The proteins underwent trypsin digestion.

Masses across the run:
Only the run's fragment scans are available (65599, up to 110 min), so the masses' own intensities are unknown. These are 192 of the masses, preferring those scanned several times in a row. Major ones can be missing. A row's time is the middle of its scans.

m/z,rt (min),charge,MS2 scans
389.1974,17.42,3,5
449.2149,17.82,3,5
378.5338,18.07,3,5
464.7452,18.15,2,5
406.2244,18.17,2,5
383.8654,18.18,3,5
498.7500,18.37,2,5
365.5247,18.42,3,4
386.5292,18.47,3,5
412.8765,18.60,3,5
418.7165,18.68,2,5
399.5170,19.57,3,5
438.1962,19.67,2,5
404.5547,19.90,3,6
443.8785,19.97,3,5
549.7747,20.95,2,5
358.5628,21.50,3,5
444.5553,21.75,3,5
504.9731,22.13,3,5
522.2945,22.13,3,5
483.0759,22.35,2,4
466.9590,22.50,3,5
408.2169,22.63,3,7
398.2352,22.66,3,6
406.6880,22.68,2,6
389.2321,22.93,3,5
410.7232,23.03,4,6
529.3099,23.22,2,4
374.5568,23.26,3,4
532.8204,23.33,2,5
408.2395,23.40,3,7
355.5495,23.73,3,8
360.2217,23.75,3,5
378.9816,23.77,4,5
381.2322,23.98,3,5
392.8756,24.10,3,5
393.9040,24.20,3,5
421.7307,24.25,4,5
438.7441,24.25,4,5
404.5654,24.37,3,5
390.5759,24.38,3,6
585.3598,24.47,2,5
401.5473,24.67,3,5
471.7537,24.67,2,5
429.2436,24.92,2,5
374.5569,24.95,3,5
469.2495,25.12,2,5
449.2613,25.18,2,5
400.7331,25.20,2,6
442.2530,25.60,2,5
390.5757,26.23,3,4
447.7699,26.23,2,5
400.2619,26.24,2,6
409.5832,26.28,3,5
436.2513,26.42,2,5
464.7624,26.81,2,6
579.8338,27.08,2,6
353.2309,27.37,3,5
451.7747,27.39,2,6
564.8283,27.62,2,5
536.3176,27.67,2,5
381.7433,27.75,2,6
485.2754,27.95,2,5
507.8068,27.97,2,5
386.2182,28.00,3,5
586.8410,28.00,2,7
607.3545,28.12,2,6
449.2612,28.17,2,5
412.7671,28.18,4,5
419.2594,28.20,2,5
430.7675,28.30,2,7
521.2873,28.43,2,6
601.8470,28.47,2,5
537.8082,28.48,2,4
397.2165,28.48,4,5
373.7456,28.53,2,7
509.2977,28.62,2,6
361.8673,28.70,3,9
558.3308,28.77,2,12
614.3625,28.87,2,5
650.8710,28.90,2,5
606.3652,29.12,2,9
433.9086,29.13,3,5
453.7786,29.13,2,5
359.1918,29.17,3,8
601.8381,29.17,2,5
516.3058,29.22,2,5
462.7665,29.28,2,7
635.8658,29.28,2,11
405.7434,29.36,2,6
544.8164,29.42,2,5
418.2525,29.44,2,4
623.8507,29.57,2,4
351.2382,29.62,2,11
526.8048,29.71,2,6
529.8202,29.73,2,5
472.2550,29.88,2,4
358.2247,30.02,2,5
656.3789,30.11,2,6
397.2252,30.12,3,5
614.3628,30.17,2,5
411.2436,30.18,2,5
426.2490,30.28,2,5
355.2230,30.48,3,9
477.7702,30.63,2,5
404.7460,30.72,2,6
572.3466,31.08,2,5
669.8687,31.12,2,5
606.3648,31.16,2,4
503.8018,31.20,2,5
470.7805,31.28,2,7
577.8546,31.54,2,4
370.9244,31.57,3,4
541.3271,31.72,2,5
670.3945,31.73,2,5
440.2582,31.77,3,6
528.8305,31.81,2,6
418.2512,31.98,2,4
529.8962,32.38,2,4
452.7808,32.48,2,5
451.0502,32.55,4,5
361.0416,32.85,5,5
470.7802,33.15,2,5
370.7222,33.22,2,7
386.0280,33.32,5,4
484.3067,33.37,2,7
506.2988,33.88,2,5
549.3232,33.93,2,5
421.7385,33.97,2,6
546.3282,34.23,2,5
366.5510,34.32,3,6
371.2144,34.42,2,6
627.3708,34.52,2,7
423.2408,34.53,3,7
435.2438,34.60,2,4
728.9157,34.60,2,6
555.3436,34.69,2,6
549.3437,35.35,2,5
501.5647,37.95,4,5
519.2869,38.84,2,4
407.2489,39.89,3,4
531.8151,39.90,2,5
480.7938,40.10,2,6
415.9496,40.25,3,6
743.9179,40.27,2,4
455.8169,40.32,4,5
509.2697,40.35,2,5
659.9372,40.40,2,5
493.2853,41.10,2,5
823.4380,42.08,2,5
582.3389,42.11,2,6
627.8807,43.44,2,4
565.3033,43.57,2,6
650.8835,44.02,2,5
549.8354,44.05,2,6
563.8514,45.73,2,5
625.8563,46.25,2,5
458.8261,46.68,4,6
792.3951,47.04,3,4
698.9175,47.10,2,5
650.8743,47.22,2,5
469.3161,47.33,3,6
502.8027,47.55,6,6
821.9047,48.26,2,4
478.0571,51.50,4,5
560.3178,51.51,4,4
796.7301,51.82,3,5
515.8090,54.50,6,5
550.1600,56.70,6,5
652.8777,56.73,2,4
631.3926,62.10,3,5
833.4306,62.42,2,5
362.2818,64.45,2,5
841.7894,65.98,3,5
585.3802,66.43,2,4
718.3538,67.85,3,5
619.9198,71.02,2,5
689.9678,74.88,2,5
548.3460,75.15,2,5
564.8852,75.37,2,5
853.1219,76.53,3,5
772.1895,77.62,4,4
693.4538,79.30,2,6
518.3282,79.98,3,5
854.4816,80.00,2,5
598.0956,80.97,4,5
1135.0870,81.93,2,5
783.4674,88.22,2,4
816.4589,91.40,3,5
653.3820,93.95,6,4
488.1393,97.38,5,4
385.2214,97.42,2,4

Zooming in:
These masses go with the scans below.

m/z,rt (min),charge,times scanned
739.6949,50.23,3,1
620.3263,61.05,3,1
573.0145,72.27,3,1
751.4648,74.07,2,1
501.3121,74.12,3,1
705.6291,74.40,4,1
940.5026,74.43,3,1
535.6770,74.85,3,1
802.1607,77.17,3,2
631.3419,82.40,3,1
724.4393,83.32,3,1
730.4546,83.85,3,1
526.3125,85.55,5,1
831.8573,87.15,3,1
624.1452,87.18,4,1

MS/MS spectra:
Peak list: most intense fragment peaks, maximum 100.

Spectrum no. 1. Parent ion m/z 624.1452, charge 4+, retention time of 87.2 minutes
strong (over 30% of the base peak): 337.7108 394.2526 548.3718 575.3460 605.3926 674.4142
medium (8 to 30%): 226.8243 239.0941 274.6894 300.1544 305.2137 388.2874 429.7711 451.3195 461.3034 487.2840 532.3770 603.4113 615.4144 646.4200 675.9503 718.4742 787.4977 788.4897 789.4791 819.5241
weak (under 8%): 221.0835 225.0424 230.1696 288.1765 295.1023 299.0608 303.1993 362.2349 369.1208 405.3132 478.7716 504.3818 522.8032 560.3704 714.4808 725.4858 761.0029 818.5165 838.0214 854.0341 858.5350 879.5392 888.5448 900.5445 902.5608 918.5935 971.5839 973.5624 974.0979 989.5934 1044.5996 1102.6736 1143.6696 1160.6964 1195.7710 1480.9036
Marked peaks:
451.3195  y1 +K(tmtpro)
548.3718  y2 +P
274.6894  y2^2
605.3926  y3 +G
303.1993  y3^2
718.4742  y4 +L
819.5241  y5 +T
918.5935  y6 +V
675.9503  y7^2 +K(tmtpro)
725.4858  y8^2 +V
761.0029  y9^2 +A
818.5165  y10^2 +D
854.0341  y11^2 +A
362.2349  b1 +(tmtpro)-G
461.3034  b2 +V
575.3460  b3 +N
674.4142  b4 +V
787.4977  b5 +L
858.5350  b6 +A
973.5624  b7 +D
1044.5996  b8 +A
1143.6696  b9 +V
788.4897  b10^2 +K(tmtpro)
838.0214  b11^2 +V
888.5448  b12^2 +T
879.5392  b12-H2O^2
646.4200  a4
300.1544  internal LAD
504.3818  internal VK(tmtpro)-CO
532.3770  internal VK(tmtpro)
603.4113  internal AVK(tmtpro)
305.2137  intact tag
Proposed sequence: (tmtpro)-GVNVLADAVK(tmtpro)VTLGPK(tmtpro) (very strong, 99%)

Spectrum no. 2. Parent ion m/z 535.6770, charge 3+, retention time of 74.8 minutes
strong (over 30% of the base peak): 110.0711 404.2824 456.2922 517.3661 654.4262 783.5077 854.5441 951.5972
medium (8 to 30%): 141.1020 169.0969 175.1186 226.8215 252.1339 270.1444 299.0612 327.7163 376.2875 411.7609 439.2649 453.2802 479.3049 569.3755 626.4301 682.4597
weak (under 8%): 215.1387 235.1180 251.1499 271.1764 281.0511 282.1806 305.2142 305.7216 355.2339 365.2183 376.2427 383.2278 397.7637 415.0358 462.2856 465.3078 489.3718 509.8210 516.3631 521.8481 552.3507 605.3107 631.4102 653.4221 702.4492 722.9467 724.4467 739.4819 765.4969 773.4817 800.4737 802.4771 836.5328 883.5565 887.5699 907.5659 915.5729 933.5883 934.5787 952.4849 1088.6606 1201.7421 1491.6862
Marked peaks:
175.1186  y1 +R
456.2922  y4 +PAI
569.3755  y5 +L
682.4597  y6 +L
783.5077  y7 +T
854.5441  y8 +A
951.5972  y9 +P
1088.6606  y10 +H
1201.7421  y11 +L
404.2824  b1 +(tmtpro)-V
517.3661  b2 +L
654.4262  b3 +H
327.7163  b3^2
376.2427  b4^2 +P
411.7609  b5^2 +A
462.2856  b6^2 +T
271.1764  y2-NH3
439.2649  y4-NH3
552.3507  y5-NH3
765.4969  y7-H2O
836.5328  y8-H2O
933.5883  y9-H2O
934.5787  y9-NH3
453.2802  b6-H2O^2
509.8210  b7-H2O^2
376.2875  a1
489.3718  a2
626.4301  a3
141.1020  internal PA-CO
169.0969  internal PA
215.1387  internal TL
235.1180  internal HP
251.1499  internal LH
252.1339  internal PAT-H2O
270.1444  internal PAT
282.1806  internal LPA
383.2278  internal PATL
110.0711  immonium H
305.2142  intact tag
Proposed sequence: (tmtpro)-VLHPATLLPAIR (very strong, 99%)

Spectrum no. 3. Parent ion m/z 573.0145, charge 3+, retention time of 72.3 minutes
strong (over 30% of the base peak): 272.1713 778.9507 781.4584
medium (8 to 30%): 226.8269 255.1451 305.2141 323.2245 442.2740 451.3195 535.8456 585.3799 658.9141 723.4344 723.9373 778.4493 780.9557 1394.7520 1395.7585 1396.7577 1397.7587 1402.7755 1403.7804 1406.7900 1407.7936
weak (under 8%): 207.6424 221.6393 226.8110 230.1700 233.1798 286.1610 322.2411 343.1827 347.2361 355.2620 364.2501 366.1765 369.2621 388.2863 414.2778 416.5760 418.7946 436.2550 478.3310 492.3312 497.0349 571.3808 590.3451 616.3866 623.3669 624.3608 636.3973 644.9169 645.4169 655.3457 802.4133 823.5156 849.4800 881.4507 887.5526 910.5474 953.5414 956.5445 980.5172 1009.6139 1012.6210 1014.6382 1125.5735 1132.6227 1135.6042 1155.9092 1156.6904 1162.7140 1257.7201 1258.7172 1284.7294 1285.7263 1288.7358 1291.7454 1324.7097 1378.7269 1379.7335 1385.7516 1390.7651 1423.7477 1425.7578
Marked peaks:
272.1713  y2 +PR
881.4507  y7
980.5172  y8 +V
369.2621  b1^2 +(tmtpro)-K(tmtpro)
418.7946  b2^2 +V
492.3312  b3^2 +F
535.8456  b4^2 +S
585.3799  b5^2 +V
658.9141  b6^2 +F
723.4344  b7^2 +E
255.1451  y2-NH3
305.2141  intact tag
723.9373  b7^2 M+1
Proposed sequence: (tmtpro)-K(tmtpro)VFSVFEPR (very strong, 99%)

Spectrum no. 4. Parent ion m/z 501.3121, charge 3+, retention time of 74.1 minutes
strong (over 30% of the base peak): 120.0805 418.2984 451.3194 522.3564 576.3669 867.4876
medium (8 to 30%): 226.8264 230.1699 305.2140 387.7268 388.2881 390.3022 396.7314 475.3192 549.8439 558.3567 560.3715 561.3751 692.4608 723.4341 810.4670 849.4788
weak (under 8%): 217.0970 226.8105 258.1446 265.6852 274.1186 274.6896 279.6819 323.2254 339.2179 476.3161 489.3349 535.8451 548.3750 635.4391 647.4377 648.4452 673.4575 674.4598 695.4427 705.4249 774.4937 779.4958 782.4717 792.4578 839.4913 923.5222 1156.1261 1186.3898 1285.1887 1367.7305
Marked peaks:
451.3194  y1 +K(tmtpro)
522.3564  y2 +A
635.4391  y3 +L
692.4608  y4 +G
779.4958  y5 +S
418.2984  b1 +(tmtpro)-L
475.3192  b2 +G
576.3669  b3 +T
723.4341  b4 +F
810.4670  b5 +S
867.4876  b6 +G
558.3567  b3-H2O
705.4249  b4-H2O
792.4578  b5-H2O
849.4788  b6-H2O
390.3022  a1
548.3750  a3
695.4427  a4
782.4717  a5
839.4913  a6
258.1446  internal SGL
120.0805  immonium F
305.2140  intact tag
Proposed sequence: (tmtpro)-LGTFSGLAK(tmtpro) (very strong, 99%)

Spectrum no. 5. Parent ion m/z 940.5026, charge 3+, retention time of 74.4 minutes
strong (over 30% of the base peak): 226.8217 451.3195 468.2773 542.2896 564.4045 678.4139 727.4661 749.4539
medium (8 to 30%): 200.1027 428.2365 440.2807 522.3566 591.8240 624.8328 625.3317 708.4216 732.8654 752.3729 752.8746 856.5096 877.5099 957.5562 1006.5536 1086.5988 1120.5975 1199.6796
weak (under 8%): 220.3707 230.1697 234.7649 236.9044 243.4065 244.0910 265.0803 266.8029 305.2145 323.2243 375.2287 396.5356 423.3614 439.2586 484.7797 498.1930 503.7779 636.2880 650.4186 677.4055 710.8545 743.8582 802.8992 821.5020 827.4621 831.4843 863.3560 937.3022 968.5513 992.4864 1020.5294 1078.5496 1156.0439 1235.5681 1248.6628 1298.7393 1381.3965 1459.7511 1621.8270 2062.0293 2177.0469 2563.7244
Marked peaks:
451.3195  y1 +K(tmtpro)
564.4045  y2 +I
727.4661  y3 +Y
856.5096  y4 +E
957.5562  y5 +T
1086.5988  y6 +E
1199.6796  y7 +I
468.2773  b1 +(tmtpro)-Y
678.4139  b3 +PI
749.4539  b4 +A
877.5099  b5 +Q
1006.5536  b6 +E
1120.5975  b7 +N
1248.6628  b8 +Q
440.2807  a1
650.4186  a3
200.1027  internal AQ
244.0910  internal EN
305.2145  intact tag
Proposed sequence: (tmtpro)-YPIAQENQDTGVIETEYIK(tmtpro) (very strong, 99%)

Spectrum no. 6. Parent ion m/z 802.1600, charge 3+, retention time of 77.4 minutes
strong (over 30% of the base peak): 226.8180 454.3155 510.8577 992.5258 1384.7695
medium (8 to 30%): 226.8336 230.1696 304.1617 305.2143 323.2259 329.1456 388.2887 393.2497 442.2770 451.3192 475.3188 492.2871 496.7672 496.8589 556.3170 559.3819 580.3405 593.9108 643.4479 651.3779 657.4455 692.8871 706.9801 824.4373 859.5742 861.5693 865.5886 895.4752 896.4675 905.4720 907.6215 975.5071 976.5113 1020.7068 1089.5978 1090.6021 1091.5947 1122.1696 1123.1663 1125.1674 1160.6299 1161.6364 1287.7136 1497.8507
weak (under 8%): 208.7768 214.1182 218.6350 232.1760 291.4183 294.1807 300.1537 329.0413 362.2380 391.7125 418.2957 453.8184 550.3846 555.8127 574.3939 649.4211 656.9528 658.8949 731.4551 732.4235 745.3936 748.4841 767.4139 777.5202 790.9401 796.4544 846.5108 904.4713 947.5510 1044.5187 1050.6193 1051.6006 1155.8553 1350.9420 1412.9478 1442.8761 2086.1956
Marked peaks:
442.2770  y4
556.3170  y5 +N
767.4139  y7 +PN
824.4373  y8 +G
895.4752  y9 +A
992.5258  y10 +P
496.7672  y10^2
1091.5947  y11 +V
1287.7136  y13 +PV
1384.7695  y14 +P
692.8871  y14^2
1497.8507  y15 +L
362.2380  b1 +(tmtpro)-G
475.3188  b2 +I
907.6215  b3 +K(tmtpro)
454.3155  b3^2
1020.7068  b4 +L
510.8577  b4^2
559.3819  b5^2 +P
657.4455  b7^2 +PV
1412.9478  b8 +V
706.9801  b8^2
975.5071  y10-NH3
294.1807  internal PPV
393.2497  internal PPVV
643.4479  internal K(tmtpro)LP
305.2143  intact tag
Proposed sequence: (tmtpro)-GIK(tmtpro)LPPVVPAGPNNPLGR (very strong, 99%)

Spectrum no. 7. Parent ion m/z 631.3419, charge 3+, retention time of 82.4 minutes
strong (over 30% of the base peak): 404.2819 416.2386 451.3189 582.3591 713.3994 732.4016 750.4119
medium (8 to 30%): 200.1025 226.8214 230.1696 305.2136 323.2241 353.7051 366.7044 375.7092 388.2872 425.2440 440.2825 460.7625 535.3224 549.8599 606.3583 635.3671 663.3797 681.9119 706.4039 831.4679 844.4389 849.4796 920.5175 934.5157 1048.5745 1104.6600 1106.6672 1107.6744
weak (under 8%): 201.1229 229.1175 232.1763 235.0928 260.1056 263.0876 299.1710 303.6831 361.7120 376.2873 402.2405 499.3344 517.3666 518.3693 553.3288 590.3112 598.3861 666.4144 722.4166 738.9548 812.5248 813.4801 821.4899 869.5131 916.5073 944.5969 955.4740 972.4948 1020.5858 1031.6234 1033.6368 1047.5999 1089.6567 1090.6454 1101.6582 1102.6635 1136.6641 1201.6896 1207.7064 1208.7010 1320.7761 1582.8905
Marked peaks:
451.3189  y1 +K(tmtpro)
582.3591  y2 +M
713.3994  y3 +M
844.4389  y4 +M
972.4948  y5 +Q
404.2819  b1 +(tmtpro)-V
535.3224  b2 +M
606.3583  b3 +A
663.3797  b4 +G
750.4119  b5 +S
849.4796  b6 +V
920.5175  b7 +A
1048.5745  b8 +Q
955.4740  y5-NH3
732.4016  b5-H2O
831.4679  b6-H2O
376.2873  a1
722.4166  a5
821.4899  a6
1020.5858  a8
200.1025  internal AQ
235.0928  internal MM-CO
260.1056  internal QM
263.0876  internal MM
299.1710  internal VAQ
305.2136  intact tag
Proposed sequence: (tmtpro)-VMAGSVAQMMMK(tmtpro) (very strong, 99%)

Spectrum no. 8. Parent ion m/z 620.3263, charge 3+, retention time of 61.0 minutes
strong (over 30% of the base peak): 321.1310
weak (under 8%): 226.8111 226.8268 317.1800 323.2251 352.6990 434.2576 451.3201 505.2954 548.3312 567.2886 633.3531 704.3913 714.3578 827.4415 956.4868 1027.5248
Marked peaks:
567.2886  y4
714.3578  y5 +F
827.4415  y6 +L
956.4868  y7 +E
1027.5248  y8 +A
434.2576  b1 +(tmtpro)-E
505.2954  b2 +A
633.3531  b3 +Q
704.3913  b4 +A
Proposed sequence: (tmtpro)-EAQAQAELFYQTR (strong, 90%)

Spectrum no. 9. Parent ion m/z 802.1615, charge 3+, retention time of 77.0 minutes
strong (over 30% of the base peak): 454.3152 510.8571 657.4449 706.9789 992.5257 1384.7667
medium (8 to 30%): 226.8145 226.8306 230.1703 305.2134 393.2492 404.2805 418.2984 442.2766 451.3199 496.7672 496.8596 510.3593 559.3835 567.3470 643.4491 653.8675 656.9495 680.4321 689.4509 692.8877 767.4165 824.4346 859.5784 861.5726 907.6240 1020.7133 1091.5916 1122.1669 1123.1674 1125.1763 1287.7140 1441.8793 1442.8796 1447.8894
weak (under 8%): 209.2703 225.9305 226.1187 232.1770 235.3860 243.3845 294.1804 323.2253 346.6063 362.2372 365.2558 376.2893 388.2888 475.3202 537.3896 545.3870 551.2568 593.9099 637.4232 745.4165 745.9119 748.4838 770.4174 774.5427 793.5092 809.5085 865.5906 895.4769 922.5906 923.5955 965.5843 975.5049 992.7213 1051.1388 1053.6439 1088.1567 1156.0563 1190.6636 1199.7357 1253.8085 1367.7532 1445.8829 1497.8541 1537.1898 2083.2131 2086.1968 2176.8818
The same precursor as scan 6 and at about the same time. The peaks in common include scan 6's y9, y10, y10^2, y11, y13, y14, y14^2 and y15.
Marked peaks:
442.2766  y4
767.4165  y7 +PNN
824.4346  y8 +G
895.4769  y9 +A
992.5257  y10 +P
496.7672  y10^2
1091.5916  y11 +V
1190.6636  y12 +V
1287.7140  y13 +P
1384.7667  y14 +P
692.8877  y14^2
1497.8541  y15 +L
965.5843  y16^2 +K(tmtpro)
362.2372  b1 +(tmtpro)-G
475.3202  b2 +I
907.6240  b3 +K(tmtpro)
454.3152  b3^2
1020.7133  b4 +L
510.8571  b4^2
559.3835  b5^2 +P
657.4449  b7^2 +PV
706.9789  b8^2 +V
975.5049  y10-NH3
1367.7532  y14-NH3
226.1187  internal PAG
294.1804  internal PPV
393.2492  internal PPVV
551.2568  internal PAGPNN
643.4491  internal K(tmtpro)LP
305.2134  intact tag
Proposed sequence: (tmtpro)-GIK(tmtpro)LPPVVPAGPNNPLGR (very strong, 99%)

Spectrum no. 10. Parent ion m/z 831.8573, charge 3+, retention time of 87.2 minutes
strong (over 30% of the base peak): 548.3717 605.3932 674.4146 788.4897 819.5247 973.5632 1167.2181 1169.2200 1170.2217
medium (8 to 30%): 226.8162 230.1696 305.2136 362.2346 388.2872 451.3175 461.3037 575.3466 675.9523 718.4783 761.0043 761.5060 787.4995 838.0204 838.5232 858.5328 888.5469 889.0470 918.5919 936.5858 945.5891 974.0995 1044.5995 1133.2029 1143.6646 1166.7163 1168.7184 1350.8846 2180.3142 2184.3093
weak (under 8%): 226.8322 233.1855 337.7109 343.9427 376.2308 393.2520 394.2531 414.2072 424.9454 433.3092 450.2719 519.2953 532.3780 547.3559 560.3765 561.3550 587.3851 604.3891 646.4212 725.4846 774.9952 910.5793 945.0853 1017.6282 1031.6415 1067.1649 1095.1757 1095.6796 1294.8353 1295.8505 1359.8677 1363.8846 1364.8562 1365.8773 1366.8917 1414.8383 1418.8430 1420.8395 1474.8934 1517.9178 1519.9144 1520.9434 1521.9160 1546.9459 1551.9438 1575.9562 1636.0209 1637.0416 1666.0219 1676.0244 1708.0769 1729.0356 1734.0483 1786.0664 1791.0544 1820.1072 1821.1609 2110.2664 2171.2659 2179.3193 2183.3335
Same neutral mass as scan 1, in a different charge state and at about the same time. The peaks in common include scan 1's y2, y3, y4, y5, y6, y7^2, y8^2 and y9^2.
Marked peaks:
451.3175  y1 +K(tmtpro)
548.3717  y2 +P
605.3932  y3 +G
718.4783  y4 +L
819.5247  y5 +T
918.5919  y6 +V
1350.8846  y7 +K(tmtpro)
675.9523  y7^2
725.4846  y8^2 +V
761.0043  y9^2 +A
1636.0209  y10 +D
910.5793  y12^2 +LA
362.2346  b1 +(tmtpro)-G
461.3037  b2 +V
575.3466  b3 +N
674.4146  b4 +V
787.4995  b5 +L
858.5328  b6 +A
973.5632  b7 +D
1044.5995  b8 +A
1143.6646  b9 +V
1575.9562  b10 +K(tmtpro)
788.4897  b10^2
838.0204  b11^2 +V
888.5469  b12^2 +T
945.0853  b13^2 +L
587.3851  y3-H2O
433.3092  a2
547.3559  a3
646.4212  a4
532.3780  internal VK(tmtpro)
305.2136  intact tag
761.5060  y9^2 M+1
838.5232  b11^2 M+1
889.0470  b12^2 M+1
945.5891  b13^2 M+1
Proposed sequence: (tmtpro)-GVNVLADAVK(tmtpro)VTLGPK(tmtpro) (very strong, 99%)

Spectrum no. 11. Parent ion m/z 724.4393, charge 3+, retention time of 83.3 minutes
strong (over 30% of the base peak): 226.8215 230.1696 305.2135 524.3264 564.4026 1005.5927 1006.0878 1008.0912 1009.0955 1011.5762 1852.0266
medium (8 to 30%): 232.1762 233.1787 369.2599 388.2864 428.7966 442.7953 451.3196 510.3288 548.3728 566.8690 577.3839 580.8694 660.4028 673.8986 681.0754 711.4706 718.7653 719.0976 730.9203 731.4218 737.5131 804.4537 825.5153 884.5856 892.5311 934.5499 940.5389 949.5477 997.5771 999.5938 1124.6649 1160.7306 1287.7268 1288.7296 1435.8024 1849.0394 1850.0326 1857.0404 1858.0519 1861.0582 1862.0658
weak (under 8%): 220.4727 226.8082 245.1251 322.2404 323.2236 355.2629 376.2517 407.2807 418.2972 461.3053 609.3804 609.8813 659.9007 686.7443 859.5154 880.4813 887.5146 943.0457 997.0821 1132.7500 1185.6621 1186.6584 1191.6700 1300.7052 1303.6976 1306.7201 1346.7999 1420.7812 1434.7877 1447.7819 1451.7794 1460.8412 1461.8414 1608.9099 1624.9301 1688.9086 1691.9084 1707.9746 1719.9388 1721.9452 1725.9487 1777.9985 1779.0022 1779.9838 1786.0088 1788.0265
Marked peaks:
564.4026  y2 +K(tmtpro)L
711.4706  y3 +F
825.5153  y4 +N
1011.5762  y6 +GE
1124.6649  y7 +L
1287.7268  y8 +Y
1434.7877  y9 +F
737.5131  b1 +(tmtpro)-K(tmtpro)
369.2599  b1^2
884.5856  b2 +F
442.7953  b2^2
524.3264  b3^2 +Y
1160.7306  b4 +L
580.8694  b4^2
609.3804  b5^2 +G
1346.7999  b6 +E
673.8986  b6^2
1460.8412  b7 +N
730.9203  b7^2
804.4537  b8^2 +F
718.7653  parent-NH3^3
305.2135  intact tag
609.8813  b5^2 M+1
719.0976  parent-NH3^3 M+1
731.4218  b7^2 M+1
1288.7296  y8 M+1
1435.8024  y9 M+1
1461.8414  b7 M+1
Proposed sequence: (tmtpro)-K(tmtpro)FYLGENFK(tmtpro)L (very strong, 99%)

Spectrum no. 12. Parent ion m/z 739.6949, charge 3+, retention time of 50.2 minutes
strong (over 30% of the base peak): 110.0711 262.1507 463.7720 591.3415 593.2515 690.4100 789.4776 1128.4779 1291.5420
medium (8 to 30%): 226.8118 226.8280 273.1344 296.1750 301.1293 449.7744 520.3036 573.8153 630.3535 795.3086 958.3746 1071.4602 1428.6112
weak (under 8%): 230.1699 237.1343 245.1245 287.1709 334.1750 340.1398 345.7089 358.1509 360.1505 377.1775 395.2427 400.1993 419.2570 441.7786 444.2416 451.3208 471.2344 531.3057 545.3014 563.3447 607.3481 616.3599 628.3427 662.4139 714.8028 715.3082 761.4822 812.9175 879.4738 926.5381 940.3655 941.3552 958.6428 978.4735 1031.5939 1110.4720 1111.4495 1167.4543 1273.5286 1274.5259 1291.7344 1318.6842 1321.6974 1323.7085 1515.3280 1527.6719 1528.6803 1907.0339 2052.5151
Marked peaks:
262.1507  y2 +SR
377.1775  y3 +D
593.2515  y5 +SE
795.3086  y7 +SD
958.3746  y8 +Y
1071.4602  y9 +I
1128.4779  y10 +G
1291.5420  y11 +Y
1428.6112  y12 +H
714.8028  y12^2
1527.6719  y13 +V
419.2570  b1 +(tmtpro)-N
520.3036  b2 +T
591.3415  b3 +A
690.4100  b4 +V
789.4776  b5 +V
926.5381  b6 +H
463.7720  b6^2
545.3014  b7^2 +Y
573.8153  b8^2 +G
630.3535  b9^2 +I
812.9175  b12^2 +YSD
978.4735  b15^2 +SED
245.1245  y2-NH3
360.1505  y3-NH3
940.3655  y8-H2O
941.3552  y8-NH3
1110.4720  y10-H2O
1111.4495  y10-NH3
1273.5286  y11-H2O
1274.5259  y11-NH3
563.3447  a3
662.4139  a4
761.4822  a5
237.1343  internal VH
273.1344  internal HY-CO
301.1293  internal HY
334.1750  internal YGI
358.1509  internal HYG
400.1993  internal VHY
471.2344  internal HYGI
110.0711  immonium H
715.3082  y12^2 M+1
1528.6803  y13 M+1
Proposed sequence: (tmtpro)-NTAVVHYGIYSDSEDSR (very strong, 99%)

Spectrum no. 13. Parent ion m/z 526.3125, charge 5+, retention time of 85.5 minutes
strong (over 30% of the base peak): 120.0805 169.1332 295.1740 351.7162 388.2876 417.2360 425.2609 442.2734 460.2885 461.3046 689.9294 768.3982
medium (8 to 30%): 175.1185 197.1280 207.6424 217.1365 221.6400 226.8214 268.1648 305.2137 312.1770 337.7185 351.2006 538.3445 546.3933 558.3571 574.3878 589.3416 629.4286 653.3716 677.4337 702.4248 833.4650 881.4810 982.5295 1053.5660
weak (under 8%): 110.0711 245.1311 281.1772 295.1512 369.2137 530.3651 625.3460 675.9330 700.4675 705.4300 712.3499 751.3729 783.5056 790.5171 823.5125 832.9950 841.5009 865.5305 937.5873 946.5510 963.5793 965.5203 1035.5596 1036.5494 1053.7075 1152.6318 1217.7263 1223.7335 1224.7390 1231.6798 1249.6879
Marked peaks:
175.1185  y1 +R
312.1770  y2 +H
425.2609  y3 +L
538.3445  y4 +I
653.3716  y5 +D
768.3982  y6 +D
881.4810  y7 +L
982.5295  y8 +T
1053.5660  y9 +A
1152.6318  y10 +V
1249.6879  y11 +P
625.3460  y11^2
841.5009  y12^2 +K(tmtpro)
442.2734  b1 +(tmtpro)-H
221.6400  b1^2
589.3416  b2 +F
295.1740  b2^2
702.4248  b3 +L
351.7162  b3^2
833.4650  b4 +M
417.2360  b4^2
946.5510  b5 +I
689.9294  b6^2 +K(tmtpro)
460.2885  b6^3
823.5125  b9^2 +PVA
295.1512  y2-NH3
751.3729  y6-NH3
1035.5596  y9-H2O
1036.5494  y9-NH3
1231.6798  y11-H2O
169.1332  internal PV-CO
197.1280  internal PV
217.1365  internal LM-CO
245.1311  internal LM
268.1648  internal PVA
369.2137  internal PVAT
530.3651  internal K(tmtpro)P
546.3933  internal IK(tmtpro)
629.4286  internal K(tmtpro)PV
677.4337  internal MIK(tmtpro)
700.4675  internal K(tmtpro)PVA
790.5171  internal LMIK(tmtpro)
110.0711  immonium H
120.0805  immonium F
305.2137  intact tag
Proposed sequence: (tmtpro)-HFLMIK(tmtpro)PVATLDDILHR (very strong, 99%)

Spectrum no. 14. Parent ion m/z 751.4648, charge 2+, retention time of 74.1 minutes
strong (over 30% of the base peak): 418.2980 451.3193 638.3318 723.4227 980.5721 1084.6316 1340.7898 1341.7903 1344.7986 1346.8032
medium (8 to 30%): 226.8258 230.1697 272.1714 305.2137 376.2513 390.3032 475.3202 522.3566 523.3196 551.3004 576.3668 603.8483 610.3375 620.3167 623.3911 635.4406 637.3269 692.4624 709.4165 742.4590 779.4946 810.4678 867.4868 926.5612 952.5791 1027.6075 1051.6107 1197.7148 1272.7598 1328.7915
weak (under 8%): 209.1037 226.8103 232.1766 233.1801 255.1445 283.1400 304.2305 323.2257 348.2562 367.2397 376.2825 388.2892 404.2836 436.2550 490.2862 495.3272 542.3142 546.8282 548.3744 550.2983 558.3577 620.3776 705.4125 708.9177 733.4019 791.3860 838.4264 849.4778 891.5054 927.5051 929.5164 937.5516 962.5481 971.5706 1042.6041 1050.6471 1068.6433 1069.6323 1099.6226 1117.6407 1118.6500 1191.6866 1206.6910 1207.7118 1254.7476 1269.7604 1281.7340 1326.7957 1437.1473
The same neutral mass as scan 4, at another charge and at about the same time. Shared peaks include scan 4's b3, b5, b6, y1, y2, y3, y4 and y5.
Marked peaks:
451.3193  y1 +K(tmtpro)
522.3566  y2 +A
635.4406  y3 +L
692.4624  y4 +G
779.4946  y5 +S
926.5612  y6 +F
1027.6075  y7 +T
1084.6316  y8 +G
418.2980  b1 +(tmtpro)-L
475.3202  b2 +G
576.3668  b3 +T
810.4678  b5 +FS
867.4868  b6 +G
980.5721  b7 +L
1051.6107  b8 +A
558.3577  b3-H2O
849.4778  b6-H2O
390.3032  a1
548.3744  a3
952.5791  a7
742.4590  parent-H2O^2
305.2137  intact tag
Proposed sequence: (tmtpro)-LGTFSGLAK(tmtpro) (very strong, 99%)

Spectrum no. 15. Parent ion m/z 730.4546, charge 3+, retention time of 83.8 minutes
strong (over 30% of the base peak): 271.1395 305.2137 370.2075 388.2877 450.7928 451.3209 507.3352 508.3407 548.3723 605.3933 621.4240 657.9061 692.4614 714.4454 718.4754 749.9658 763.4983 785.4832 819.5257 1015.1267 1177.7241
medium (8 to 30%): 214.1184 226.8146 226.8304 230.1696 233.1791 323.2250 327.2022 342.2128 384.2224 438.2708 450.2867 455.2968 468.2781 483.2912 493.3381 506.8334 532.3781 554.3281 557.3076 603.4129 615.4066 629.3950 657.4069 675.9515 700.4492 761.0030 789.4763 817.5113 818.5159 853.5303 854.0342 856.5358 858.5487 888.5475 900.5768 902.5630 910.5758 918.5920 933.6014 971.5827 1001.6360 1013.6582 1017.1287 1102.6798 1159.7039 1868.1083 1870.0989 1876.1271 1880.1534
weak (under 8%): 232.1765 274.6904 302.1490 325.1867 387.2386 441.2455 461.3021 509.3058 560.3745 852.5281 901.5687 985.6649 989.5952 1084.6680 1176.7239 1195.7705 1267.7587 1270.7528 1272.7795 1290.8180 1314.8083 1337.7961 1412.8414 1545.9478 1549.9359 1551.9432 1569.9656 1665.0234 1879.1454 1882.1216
Against scan 10, the neutral mass is about 304.21 Da lighter. Shared peaks include that scan's y2, y3, y4, y5, y6, y7^2, y9^2 and y12^2. Shifted by that mass: scan 10's b3 to 271.1395, b4 to 370.2075, b5 to 483.2912, b6 to 554.3281.
Marked peaks:
451.3209  y1 +K(tmtpro)
548.3723  y2 +P
274.6904  y2^2
605.3933  y3 +G
718.4754  y4 +L
819.5257  y5 +T
918.5920  y6 +V
675.9515  y7^2 +K(tmtpro)
761.0030  y9^2 +AV
818.5159  y10^2 +D
854.0342  y11^2 +A
910.5758  y12^2 +L
1017.1287  y14^2 +NV
271.1395  b3 +GVN
370.2075  b4 +V
483.2912  b5 +L
554.3281  b6 +A
900.5768  y6-H2O
901.5687  y6-NH3
450.7928  y6-H2O^2
342.2128  a4
455.2968  a5
327.2022  internal NVL
603.4129  internal AVK(tmtpro)
305.2137  intact tag
Proposed sequence: GVNVLADAVK(tmtpro)VTLGPK(tmtpro) (very strong, 99%)

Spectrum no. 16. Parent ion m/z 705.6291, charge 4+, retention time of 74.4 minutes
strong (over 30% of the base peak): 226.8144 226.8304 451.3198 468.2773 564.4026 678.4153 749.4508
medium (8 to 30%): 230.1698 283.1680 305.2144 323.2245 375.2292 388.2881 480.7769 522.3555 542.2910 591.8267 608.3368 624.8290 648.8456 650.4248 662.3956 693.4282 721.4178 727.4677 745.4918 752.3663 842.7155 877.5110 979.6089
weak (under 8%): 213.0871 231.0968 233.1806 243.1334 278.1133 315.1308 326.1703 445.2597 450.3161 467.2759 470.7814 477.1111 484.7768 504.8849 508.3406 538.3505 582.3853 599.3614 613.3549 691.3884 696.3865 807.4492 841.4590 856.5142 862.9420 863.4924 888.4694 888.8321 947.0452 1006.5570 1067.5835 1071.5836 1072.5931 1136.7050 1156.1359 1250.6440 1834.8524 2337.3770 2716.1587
The same neutral mass as scan 5, at another charge and at about the same time. Recurring here: that scan's b3, b4, b5, b6, y1, y2, y3 and y4.
Marked peaks:
451.3198  y1 +K(tmtpro)
564.4026  y2 +I
727.4677  y3 +Y
856.5142  y4 +E
468.2773  b1 +(tmtpro)-Y
678.4153  b3 +PI
749.4508  b4 +A
877.5110  b5 +Q
1006.5570  b6 +E
591.8267  y7-NH3^2
841.4590  y12-H2O^2
650.4248  a3
213.0871  internal ET-H2O
231.0968  internal ET
243.1334  internal IE
305.2144  intact tag
Proposed sequence: (tmtpro)-YPIAQENQDTGVIETEYIK(tmtpro) (very strong, 99%)

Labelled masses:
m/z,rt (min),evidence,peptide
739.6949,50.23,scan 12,(tmtpro)-NTAVVHYGIYSDSEDSR
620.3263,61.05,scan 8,(tmtpro)-EAQAQAELFYQTR
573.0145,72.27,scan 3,(tmtpro)-K(tmtpro)VFSVFEPR
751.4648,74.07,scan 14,(tmtpro)-LGTFSGLAK(tmtpro)
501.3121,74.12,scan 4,(tmtpro)-LGTFSGLAK(tmtpro)
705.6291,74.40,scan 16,(tmtpro)-YPIAQENQDTGVIETEYIK(tmtpro)
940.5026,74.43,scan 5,(tmtpro)-YPIAQENQDTGVIETEYIK(tmtpro)
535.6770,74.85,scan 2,(tmtpro)-VLHPATLLPAIR
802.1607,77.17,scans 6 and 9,(tmtpro)-GIK(tmtpro)LPPVVPAGPNNPLGR
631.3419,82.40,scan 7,(tmtpro)-VMAGSVAQMMMK(tmtpro)
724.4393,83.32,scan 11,(tmtpro)-K(tmtpro)FYLGENFK(tmtpro)L
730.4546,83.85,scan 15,GVNVLADAVK(tmtpro)VTLGPK(tmtpro)
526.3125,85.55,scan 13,(tmtpro)-HFLMIK(tmtpro)PVATLDDILHR
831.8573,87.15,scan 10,(tmtpro)-GVNVLADAVK(tmtpro)VTLGPK(tmtpro)
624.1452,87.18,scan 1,(tmtpro)-GVNVLADAVK(tmtpro)VTLGPK(tmtpro)